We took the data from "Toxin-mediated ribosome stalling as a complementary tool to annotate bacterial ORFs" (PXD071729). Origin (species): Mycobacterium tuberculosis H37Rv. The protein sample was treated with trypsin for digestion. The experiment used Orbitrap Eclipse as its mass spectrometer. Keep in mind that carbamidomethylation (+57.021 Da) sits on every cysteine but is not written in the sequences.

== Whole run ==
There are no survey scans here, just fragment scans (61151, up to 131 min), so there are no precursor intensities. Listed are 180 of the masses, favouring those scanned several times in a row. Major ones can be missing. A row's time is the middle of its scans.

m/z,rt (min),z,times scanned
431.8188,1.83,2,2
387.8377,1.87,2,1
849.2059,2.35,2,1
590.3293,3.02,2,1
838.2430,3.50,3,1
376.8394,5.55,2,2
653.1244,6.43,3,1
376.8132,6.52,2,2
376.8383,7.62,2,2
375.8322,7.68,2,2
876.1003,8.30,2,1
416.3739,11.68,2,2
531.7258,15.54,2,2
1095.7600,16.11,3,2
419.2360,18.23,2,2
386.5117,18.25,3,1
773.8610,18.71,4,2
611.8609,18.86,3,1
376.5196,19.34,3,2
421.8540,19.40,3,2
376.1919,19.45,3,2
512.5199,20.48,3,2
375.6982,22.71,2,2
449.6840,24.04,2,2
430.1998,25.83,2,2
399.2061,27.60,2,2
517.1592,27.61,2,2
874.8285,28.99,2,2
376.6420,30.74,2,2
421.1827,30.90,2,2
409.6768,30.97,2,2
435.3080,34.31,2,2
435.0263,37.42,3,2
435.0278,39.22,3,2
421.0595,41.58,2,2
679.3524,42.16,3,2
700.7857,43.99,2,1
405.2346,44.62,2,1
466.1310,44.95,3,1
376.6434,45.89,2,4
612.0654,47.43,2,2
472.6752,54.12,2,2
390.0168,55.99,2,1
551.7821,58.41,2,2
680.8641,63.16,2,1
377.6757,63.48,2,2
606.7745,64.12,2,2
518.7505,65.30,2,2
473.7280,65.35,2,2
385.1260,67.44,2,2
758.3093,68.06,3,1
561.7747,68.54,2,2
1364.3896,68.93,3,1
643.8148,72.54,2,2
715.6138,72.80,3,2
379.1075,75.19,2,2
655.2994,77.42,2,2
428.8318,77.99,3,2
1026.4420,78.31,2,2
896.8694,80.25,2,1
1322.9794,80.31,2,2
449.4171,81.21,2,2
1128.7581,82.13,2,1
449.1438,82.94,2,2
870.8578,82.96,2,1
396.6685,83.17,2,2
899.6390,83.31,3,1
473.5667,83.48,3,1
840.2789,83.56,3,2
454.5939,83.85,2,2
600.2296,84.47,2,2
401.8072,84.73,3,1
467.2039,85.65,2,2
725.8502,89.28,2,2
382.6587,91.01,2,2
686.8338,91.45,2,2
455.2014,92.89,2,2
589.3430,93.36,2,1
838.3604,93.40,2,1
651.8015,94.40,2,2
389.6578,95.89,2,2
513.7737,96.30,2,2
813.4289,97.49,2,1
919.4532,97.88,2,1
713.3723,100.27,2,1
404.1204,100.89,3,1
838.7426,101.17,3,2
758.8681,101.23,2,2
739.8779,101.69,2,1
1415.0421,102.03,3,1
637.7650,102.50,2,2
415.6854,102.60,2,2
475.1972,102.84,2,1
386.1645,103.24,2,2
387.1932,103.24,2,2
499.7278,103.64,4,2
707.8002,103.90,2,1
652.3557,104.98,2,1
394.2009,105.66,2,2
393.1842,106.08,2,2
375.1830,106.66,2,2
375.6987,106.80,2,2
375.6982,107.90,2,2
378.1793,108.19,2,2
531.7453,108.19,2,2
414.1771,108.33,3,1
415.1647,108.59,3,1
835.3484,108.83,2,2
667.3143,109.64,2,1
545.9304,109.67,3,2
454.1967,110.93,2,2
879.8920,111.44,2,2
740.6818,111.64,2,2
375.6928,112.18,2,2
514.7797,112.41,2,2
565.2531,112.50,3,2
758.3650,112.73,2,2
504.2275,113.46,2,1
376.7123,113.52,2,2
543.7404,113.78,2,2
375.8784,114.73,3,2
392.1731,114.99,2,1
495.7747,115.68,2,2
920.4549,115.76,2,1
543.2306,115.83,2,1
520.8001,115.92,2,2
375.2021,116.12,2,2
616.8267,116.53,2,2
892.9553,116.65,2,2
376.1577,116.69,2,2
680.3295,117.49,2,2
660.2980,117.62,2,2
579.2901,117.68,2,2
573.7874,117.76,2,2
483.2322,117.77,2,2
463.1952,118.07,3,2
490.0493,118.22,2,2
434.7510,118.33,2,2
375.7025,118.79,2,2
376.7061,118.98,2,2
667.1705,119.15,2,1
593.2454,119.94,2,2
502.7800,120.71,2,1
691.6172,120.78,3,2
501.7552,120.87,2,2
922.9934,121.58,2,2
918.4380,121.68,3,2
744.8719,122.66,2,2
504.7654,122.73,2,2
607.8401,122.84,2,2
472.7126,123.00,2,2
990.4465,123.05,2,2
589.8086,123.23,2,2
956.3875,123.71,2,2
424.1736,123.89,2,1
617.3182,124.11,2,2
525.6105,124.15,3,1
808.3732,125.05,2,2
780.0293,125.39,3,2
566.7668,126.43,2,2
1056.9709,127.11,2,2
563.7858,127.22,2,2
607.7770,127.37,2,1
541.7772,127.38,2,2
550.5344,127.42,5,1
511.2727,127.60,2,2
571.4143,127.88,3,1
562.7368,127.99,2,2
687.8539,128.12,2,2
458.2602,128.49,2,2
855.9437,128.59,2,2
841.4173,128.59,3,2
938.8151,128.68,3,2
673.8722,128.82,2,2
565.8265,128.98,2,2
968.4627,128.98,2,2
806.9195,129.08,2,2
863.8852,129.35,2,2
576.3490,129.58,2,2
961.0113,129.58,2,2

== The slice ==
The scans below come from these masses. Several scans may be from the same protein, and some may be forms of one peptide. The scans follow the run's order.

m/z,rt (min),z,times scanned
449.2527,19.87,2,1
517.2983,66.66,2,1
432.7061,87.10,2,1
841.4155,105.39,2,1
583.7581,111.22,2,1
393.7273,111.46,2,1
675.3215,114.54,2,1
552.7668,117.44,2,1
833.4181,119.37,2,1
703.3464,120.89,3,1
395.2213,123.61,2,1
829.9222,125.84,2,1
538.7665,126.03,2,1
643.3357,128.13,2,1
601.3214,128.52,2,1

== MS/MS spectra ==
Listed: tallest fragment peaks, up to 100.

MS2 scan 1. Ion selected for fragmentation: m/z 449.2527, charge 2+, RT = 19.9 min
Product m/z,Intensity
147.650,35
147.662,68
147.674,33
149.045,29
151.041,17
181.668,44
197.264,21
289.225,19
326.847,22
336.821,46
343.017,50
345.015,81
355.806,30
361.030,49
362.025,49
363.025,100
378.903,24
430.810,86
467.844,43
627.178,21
Rank 1: unidentified

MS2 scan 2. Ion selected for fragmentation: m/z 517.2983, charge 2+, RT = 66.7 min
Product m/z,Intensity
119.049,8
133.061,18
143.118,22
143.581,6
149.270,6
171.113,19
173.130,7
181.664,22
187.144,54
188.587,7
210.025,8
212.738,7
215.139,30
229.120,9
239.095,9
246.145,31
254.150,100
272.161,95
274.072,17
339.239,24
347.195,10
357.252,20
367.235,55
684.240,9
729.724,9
Rank 1: no peptide assigned

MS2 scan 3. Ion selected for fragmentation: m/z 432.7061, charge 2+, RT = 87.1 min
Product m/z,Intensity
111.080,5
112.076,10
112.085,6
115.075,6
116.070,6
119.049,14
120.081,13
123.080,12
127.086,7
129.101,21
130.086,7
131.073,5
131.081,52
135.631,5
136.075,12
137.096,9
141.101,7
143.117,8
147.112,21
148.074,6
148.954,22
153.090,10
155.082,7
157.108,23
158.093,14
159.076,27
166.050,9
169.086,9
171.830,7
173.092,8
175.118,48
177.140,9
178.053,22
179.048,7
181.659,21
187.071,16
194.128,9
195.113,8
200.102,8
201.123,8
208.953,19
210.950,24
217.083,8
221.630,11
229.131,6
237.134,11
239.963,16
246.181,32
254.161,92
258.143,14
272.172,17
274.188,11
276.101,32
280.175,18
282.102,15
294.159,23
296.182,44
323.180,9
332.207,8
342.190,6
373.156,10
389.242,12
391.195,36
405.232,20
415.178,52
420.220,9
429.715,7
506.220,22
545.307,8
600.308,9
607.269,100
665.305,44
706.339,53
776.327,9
Rank 1: SAVTDSER - 98%
Peaks accounted for: y5 (607.269); y6 (706.339); a2 (131.081); y1 (175.118); y3 (391.195); b2 (159.076); y1-H2O (157.108); y4 (506.220); b3 (258.143); y1-NH3 (158.093); immonium R-NH3 (112.085)

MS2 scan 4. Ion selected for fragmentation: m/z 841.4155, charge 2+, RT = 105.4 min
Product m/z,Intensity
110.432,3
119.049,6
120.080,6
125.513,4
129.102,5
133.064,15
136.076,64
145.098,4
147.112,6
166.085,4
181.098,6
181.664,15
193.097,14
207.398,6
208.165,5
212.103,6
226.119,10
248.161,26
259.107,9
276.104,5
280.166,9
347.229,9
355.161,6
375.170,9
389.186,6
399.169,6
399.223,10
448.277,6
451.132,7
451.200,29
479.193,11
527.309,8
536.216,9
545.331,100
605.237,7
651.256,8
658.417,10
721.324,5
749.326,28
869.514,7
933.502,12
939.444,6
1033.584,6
Rank 1: (pyro)-QFGYGNVM(ox)QIPTVTK - 99%
Peaks accounted for: y5 (545.331); immonium Y (136.076); a4 (451.200); b7 (749.326); y2 (248.161); y8 (933.502); b4 (479.193); y6 (658.417); PTVT internal (399.223); y3 (347.229); VM(ox)Q internal (375.170); b2 (259.107); b5 (536.216); y8-CH4SO (869.514); y4 (448.277); immonium F (120.080); M(ox)QI internal (389.186); y1 (147.112); M(ox)Q internal (276.104); y1-H2O (129.102)

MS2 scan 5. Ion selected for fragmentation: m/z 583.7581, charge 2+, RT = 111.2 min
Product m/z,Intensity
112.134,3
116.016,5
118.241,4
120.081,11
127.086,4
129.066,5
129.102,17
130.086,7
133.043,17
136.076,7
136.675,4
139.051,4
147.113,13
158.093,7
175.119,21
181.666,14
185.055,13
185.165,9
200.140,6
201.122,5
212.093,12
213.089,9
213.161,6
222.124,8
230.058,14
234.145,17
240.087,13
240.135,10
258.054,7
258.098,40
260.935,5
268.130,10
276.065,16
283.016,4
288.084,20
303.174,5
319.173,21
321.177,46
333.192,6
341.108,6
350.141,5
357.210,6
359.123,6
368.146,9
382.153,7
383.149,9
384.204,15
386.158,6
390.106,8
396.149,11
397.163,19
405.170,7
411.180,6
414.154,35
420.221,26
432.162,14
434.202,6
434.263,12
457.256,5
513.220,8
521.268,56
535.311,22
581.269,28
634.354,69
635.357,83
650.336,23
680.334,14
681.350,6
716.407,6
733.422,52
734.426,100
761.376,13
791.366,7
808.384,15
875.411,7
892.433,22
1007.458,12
Rank 1: DDGAQVFDGSR - 90%
Peaks accounted for: y5 (581.269); y1 (175.119); y3 (319.173); b3 (288.084); y6 (680.334); immonium F (120.081); y7-NH3 (791.366); y1-NH3 (158.093); b4 (359.123); y4 (434.202); b4-H2O (341.108)

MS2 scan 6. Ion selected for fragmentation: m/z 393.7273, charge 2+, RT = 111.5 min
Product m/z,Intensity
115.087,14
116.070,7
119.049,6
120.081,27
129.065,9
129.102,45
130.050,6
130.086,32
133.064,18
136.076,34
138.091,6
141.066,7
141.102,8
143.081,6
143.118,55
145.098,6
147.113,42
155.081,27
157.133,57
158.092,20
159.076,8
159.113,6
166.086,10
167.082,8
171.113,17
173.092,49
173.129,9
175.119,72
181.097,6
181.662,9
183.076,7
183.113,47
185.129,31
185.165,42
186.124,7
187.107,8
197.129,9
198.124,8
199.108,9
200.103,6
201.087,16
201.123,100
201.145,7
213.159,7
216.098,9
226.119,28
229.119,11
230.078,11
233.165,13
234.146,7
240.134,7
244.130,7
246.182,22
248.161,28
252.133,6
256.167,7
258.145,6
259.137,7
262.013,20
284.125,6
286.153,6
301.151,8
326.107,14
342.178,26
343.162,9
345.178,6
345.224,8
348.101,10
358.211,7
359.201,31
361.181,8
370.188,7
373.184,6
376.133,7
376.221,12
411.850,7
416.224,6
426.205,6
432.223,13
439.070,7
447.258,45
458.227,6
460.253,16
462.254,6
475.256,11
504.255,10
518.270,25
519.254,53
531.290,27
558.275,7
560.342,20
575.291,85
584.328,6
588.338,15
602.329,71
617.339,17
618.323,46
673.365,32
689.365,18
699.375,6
Rank 1: LAAATPSR - 99%
Peaks accounted for: y1 (175.119); y6 (602.329); a2 (157.133); y7 (673.365); b2 (185.129); y3 (359.201); AAT-H2O internal (226.119); y5 (531.290); y3-NH3 (342.178); y1-NH3 (158.092); y4 (460.253); AAT internal (244.130); b3 (256.167)

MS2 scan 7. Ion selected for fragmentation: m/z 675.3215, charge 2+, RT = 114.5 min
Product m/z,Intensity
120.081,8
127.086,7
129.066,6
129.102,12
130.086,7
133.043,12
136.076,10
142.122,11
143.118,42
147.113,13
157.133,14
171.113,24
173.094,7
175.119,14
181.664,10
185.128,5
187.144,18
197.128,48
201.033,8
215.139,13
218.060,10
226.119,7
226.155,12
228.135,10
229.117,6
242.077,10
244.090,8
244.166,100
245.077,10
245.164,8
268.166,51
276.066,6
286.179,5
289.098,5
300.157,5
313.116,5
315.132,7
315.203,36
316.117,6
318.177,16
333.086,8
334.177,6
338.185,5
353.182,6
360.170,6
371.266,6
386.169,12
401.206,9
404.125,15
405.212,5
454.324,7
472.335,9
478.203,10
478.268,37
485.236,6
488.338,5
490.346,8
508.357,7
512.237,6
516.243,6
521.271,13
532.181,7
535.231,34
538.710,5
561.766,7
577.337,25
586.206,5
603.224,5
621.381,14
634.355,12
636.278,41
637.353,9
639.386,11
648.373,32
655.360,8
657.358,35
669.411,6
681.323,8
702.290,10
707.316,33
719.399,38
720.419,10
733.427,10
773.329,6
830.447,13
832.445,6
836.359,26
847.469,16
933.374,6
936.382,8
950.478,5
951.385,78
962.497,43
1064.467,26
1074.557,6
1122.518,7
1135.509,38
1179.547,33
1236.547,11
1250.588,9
Rank 1: ITAIDEATGCGGGK - 99%
Peaks accounted for: y10 (951.385); b3-H2O (268.166); b2-H2O (197.128); y7 (636.278); y12 (1135.509); y6 (535.231); y8 (707.316); y11 (1064.467); y9 (836.359); a2 (187.144); y4 (318.177); b2 (215.139); y1 (147.113); immonium C(cam) (133.043); y1-H2O (129.102); y13 (1236.547); y5 (478.203); TAID internal (401.206); y1-NH3 (130.086); y10-H2O (933.374); DEA internal (316.117); b3 (286.179); AID internal (300.157)
Probably mixed in: VAGCDQAAVYAPK, charge 2, m/z 675.33; its peaks: b2 (171.113); b3 (228.135); y2 (244.166); y3 (315.203); y4 (478.268); y5 (577.337); y6 (648.373); b7 (702.290); b8 (773.329); y8 (847.469); y9 (962.497); y11 (1179.547); y12 (1250.588)

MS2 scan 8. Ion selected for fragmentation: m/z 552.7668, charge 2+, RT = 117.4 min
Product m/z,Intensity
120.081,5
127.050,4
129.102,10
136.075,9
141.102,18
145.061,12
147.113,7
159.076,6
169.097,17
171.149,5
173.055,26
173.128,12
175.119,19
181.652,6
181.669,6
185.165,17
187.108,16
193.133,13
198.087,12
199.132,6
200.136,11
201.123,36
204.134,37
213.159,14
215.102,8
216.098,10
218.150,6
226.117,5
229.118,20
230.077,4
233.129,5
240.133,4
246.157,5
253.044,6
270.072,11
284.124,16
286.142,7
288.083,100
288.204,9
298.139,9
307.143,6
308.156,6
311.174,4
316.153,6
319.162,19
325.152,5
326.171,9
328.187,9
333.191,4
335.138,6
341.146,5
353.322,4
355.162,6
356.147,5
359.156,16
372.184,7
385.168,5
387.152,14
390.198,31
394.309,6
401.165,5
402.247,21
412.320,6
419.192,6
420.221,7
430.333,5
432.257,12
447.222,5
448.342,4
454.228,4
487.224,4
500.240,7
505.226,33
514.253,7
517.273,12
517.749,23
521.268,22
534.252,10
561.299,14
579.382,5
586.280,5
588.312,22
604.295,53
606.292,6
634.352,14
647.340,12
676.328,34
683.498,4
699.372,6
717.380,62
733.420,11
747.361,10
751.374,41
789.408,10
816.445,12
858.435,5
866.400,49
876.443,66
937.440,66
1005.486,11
Rank 1: DGDVLVDADGK via the M+1 peak - 90%
Peaks accounted for: b3 (288.083); y7 (717.380); y6 (604.295); y2 (204.134); y5 (505.226); y4 (390.198); b2 (173.055); y3 (319.162); a4 (359.156); y2-NH3 (187.108); b4 (387.152); y8 (816.445); a2 (145.061); b3-H2O (270.072); y1-H2O (129.102); DVL internal (328.187); y4-H2O (372.184); b5 (500.240); VDA internal (286.142); y1 (147.113); y7-H2O (699.372); y6-H2O (586.280); VDAD internal (401.165)
Probably mixed in: VESIDESVAR, charge 2, m/z 552.78; its peaks: y1 (175.119); b2 (229.118); y2 (246.157); b3 (316.153); y4 (432.257); y5 (561.299); y6 (676.328); y7 (789.408); y8 (876.443); y9 (1005.486)

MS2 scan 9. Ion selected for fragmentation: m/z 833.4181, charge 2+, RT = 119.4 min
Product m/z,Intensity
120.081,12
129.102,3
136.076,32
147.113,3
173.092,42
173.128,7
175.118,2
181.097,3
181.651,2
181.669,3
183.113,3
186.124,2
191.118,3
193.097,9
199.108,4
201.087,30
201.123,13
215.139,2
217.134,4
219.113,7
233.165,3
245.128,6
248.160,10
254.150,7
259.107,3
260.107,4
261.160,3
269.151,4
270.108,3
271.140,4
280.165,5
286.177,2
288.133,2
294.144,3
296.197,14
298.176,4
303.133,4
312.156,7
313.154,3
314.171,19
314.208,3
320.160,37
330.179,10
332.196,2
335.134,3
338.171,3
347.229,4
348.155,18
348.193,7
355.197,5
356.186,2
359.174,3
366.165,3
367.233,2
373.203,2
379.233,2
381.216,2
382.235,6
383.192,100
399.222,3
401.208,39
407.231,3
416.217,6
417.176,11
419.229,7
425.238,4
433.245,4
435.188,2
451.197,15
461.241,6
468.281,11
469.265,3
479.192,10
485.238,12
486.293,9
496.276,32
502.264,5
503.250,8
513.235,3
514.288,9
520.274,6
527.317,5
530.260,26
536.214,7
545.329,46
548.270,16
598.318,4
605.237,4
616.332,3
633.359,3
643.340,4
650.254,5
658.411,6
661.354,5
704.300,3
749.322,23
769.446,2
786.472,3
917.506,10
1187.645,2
Compared with scan 4, the neutral mass is about 15.99 Da lighter. Shared peaks include that scan's b4, b5, b7, y1, y2, y3, y5 and y6. Shifted by that mass: that scan's y8 to 917.506.
Rank 1: (pyro)-QFGYGNVMQIPTVTK - 99%
Peaks accounted for: y5 (545.329); immonium Y (136.076); b7 (749.322); a4 (451.197); immonium F (120.081); b4 (479.192); y8 (917.506); y2 (248.160); b5 (536.214); y6 (658.411); b6 (650.254); PTV-H2O internal (280.165); y5-H2O (527.317); GNV internal (271.140); y3 (347.229); PTV internal (298.176); b2 (259.107); PTVT internal (399.222); YGN internal (335.134); y1-H2O (129.102); y1 (147.113); y7 (786.472); VMQ internal (359.174); y7-NH3 (769.446); y11 (1187.645); a3 (288.133)

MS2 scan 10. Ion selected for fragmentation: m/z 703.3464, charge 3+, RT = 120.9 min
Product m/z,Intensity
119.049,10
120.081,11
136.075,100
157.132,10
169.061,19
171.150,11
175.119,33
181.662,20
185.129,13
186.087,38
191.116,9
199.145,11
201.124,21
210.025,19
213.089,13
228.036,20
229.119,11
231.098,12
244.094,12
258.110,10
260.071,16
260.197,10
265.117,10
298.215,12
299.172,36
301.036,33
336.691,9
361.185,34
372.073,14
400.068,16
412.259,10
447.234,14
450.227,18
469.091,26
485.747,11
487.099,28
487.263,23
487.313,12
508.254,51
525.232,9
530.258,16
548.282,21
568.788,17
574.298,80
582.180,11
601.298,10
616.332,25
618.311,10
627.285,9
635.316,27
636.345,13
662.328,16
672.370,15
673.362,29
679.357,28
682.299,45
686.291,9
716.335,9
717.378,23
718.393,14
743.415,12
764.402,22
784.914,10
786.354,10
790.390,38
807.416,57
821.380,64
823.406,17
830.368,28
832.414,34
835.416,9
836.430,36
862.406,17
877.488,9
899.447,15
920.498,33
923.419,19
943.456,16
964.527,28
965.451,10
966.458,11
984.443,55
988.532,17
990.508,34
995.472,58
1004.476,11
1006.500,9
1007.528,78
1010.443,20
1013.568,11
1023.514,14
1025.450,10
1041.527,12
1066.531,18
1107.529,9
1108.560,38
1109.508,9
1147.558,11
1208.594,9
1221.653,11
Rank 1: LANLCQQAAATEYVSGPSAR via the M+1 peak - 99%
Peaks accounted for: immonium Y (136.075); y6 (574.298); b3 (299.172); y8 (836.430); y1 (175.119); y7 (673.362); y5 (487.263); y10 (1066.531); b8 (899.447); b10-H2O (1023.514); b2 (185.129); b10 (1041.527); y9 M+1 (966.458); b4 (412.259); y9 (965.451); a2 (157.132); y12 (1208.594)

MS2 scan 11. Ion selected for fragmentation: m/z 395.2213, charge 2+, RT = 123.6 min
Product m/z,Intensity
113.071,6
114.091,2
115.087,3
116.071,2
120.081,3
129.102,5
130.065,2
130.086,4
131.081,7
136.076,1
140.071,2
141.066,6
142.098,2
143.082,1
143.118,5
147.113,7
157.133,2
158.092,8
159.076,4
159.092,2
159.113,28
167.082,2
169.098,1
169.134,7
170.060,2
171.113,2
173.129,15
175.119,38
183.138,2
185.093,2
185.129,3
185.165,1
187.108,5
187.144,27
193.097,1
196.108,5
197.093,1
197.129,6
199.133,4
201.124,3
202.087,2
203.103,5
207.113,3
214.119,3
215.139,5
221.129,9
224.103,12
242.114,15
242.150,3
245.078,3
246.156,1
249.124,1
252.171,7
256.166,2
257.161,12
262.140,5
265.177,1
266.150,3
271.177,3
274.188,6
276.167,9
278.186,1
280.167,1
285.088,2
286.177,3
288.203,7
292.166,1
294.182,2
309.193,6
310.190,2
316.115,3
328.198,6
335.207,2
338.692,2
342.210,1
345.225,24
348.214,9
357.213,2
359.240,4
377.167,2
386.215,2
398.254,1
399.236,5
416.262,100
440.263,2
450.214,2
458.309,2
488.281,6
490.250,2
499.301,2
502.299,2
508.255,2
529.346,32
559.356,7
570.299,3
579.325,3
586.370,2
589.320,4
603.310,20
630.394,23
Rank 1: TVVLDDK - 90%
Peaks accounted for: a2 (173.129); y1 (147.113); y2 (262.140); y1-H2O (129.102); y1-NH3 (130.086); y5 (589.320); b2 (201.124); y3 (377.167); p-H2O 2+ (386.215); y4 (490.250)

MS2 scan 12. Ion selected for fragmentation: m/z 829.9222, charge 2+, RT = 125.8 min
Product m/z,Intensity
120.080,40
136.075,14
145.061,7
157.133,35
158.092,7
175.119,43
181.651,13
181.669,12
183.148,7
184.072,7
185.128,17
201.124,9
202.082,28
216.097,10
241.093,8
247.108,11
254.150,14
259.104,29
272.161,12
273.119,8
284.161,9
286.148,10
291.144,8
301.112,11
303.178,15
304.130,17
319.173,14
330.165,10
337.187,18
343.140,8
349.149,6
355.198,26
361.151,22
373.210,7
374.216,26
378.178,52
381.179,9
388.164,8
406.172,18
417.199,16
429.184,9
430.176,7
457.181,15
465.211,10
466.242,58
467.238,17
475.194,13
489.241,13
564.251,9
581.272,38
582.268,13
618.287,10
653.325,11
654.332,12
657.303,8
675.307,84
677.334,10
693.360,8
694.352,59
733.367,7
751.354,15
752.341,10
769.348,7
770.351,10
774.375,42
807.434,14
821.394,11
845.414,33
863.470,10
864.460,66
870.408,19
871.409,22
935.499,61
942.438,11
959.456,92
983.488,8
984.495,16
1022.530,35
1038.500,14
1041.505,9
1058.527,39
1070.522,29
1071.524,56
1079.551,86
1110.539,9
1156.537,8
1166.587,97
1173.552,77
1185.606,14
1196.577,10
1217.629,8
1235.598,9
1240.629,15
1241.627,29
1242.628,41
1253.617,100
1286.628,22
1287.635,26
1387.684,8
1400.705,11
Rank 1: ALSTLDVNAVGEDAQR - 99%
Peaks accounted for: y9 (959.456); y6 (675.307); y11 (1173.552); y13 2+ (694.352); y1 (175.119); y7 (774.375); y10 (1058.527); a2 (157.133); y8 (845.414); y3 (374.216); b4-H2O (355.198); y12 M+1 (1287.635); y12 (1286.628); b2 (185.128); STLD internal (417.199); y2 (303.178); b3-H2O (254.150); y4 (489.241); b3 (272.161); y9-NH3 (942.438); TLD internal (330.165); y2-NH3 (286.148); y5 (618.287); y10-NH3 (1041.505); y13 (1387.684); y6-H2O (657.303); y1-NH3 (158.092); b4 (373.210)

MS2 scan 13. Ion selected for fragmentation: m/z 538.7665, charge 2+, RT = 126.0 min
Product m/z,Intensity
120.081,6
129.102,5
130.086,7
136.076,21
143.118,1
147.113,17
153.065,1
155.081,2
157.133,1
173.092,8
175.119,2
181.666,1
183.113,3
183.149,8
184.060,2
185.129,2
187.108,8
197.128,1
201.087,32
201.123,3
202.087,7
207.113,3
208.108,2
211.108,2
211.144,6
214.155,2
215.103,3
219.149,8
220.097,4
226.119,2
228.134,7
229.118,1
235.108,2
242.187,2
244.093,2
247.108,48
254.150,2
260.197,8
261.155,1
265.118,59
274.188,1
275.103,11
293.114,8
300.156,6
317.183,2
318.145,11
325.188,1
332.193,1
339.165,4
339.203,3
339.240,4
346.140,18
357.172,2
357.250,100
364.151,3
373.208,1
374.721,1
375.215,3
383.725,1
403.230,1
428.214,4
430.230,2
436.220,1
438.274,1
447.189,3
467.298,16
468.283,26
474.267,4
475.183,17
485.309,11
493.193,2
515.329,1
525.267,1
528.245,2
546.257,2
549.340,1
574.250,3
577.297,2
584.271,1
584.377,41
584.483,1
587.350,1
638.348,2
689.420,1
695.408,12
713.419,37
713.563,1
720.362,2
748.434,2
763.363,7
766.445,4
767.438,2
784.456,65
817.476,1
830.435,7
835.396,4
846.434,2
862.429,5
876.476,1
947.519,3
Rank 1: DVVGEFGPEK - 90%
Peaks accounted for: y1 (147.113); a2 (187.108); y1-NH3 (130.086); y7 (763.363); immonium F (120.081); y8 (862.429); y1-H2O (129.102); b2 (215.103); y5 (577.297); y4 (430.230); y3 (373.208)
Probably mixed in: EYAEVQPLK, charge 2, m/z 538.78; its peaks: y2 (260.197); b2 (293.114); y3 (357.250); b3 (364.151); y4 (485.309); b4 (493.193); y5 (584.377); y6 (713.419); y7 (784.456); y8 (947.519)

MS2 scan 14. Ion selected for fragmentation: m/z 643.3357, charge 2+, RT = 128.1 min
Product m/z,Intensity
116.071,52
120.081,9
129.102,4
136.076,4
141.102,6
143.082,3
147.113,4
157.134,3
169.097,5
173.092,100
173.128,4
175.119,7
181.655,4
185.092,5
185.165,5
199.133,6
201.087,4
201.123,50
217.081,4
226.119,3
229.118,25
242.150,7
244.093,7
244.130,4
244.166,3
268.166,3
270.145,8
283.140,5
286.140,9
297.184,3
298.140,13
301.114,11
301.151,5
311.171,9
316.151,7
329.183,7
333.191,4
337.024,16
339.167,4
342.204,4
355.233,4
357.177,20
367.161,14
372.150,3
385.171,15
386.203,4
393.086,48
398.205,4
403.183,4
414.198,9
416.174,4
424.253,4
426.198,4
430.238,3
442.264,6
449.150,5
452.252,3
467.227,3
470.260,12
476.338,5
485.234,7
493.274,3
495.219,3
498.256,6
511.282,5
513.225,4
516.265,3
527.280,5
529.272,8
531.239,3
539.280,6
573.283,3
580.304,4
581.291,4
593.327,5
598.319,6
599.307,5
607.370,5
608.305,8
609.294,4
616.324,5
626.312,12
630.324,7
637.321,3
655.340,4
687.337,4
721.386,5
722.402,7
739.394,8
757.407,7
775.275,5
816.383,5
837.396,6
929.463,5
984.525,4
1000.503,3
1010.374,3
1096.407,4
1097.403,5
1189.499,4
Rank 1: DLSSLGAILDGAGP - 99%
Peaks accounted for: y2 (173.092); y1 (116.071); a2 (201.123); b2 (229.118); LDGA internal (357.177); b4-H2O (385.171); b3-H2O (298.140); b7-H2O (626.312); DGAG internal (301.114); LDG internal (286.140); b8-H2O (739.394); DGA internal (244.093); b3 (316.151); SLGA internal (329.183); LGA internal (242.150); b8 (757.407); b5-H2O (498.256); y4 (301.151); y4-H2O (283.140); y5 (416.174); ILD internal (342.204); LGAI internal (355.233); y3 (244.130); b4 (403.183); b6 (573.283); y3-H2O (226.119); b5 (516.265)

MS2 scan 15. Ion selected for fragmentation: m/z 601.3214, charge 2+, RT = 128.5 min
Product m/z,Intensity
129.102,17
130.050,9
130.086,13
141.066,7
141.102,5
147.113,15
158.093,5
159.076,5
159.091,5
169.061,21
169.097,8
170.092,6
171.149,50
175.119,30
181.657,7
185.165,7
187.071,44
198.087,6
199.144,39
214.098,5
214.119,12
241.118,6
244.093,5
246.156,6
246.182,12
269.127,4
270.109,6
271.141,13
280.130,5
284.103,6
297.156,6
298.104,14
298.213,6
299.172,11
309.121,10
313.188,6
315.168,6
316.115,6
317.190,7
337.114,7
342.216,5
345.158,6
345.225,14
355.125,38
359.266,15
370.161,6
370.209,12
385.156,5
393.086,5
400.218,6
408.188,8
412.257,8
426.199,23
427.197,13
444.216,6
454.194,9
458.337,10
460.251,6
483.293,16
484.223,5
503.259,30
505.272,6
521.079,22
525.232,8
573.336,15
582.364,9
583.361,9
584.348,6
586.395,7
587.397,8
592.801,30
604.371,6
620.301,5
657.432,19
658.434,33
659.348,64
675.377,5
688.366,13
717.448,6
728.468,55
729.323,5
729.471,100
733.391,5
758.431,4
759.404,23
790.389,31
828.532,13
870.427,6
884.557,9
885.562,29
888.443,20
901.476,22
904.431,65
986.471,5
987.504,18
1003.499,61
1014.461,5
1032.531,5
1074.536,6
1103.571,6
Rank 1: VVVNMGVGEAAR - 99%
Peaks accounted for: y9 (904.431); y7 (659.348); y10 (1003.499); a2 (171.149); b2 (199.144); y8 (790.389); y5 (503.259); y1 (175.119); GVG internal (214.119); b4 (412.257); y3 (317.190); VNM internal (345.158); VVN internal (313.188); y2 (246.156); b3 (298.213); y10-NH3 (986.471); y1-NH3 (158.093)
Probably mixed in: EGEGVAAQVLVK, charge 2, m/z 600.34; its peaks: y1 (147.113); b2 (187.071); y2 (246.182); b3 (316.115); y3 (359.266); y4 (458.337); y5 (586.395); y6 (657.432); y7 (728.468); y9 (884.557)

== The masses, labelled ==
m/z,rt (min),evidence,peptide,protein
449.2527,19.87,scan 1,unknown,-
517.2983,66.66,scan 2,unknown,-
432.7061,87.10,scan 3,SAVTDSER,trpS
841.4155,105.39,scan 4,(pyro)-QFGYGNVM(ox)QIPTVTK,rplE
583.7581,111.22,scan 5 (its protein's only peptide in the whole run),DDGAQVFDGSR,Rv3400 (rests on one peptide)
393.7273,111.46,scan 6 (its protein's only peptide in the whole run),LAAATPSR,Probable sugar transferase (P71795) (rests on one peptide)
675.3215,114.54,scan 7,ITAIDEATGCGGGK,Abasic site processing protein (O05872)
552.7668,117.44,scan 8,DGDVLVDADGK via the M+1 peak,rpoB
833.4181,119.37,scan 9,(pyro)-QFGYGNVMQIPTVTK,rplE
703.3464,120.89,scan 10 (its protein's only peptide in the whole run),LANLCQQAAATEYVSGPSAR via the M+1 peak,Rv1507c (rests on one peptide)
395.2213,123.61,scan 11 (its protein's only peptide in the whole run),TVVLDDK,map-1 (rests on one peptide)
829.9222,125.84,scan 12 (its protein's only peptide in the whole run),ALSTLDVNAVGEDAQR,Rv0036c (rests on one peptide)
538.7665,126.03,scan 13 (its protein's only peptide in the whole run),DVVGEFGPEK,lysA (rests on one peptide)
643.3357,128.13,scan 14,DLSSLGAILDGAGP,Rv3376
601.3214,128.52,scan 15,VVVNMGVGEAAR,rplE

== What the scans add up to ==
- Scans 4, 9 and 15: 2 peptides of Large ribosomal subunit protein uL5 (rplE, P9WH83). These scans cover residues 26-52 of its 187 residues.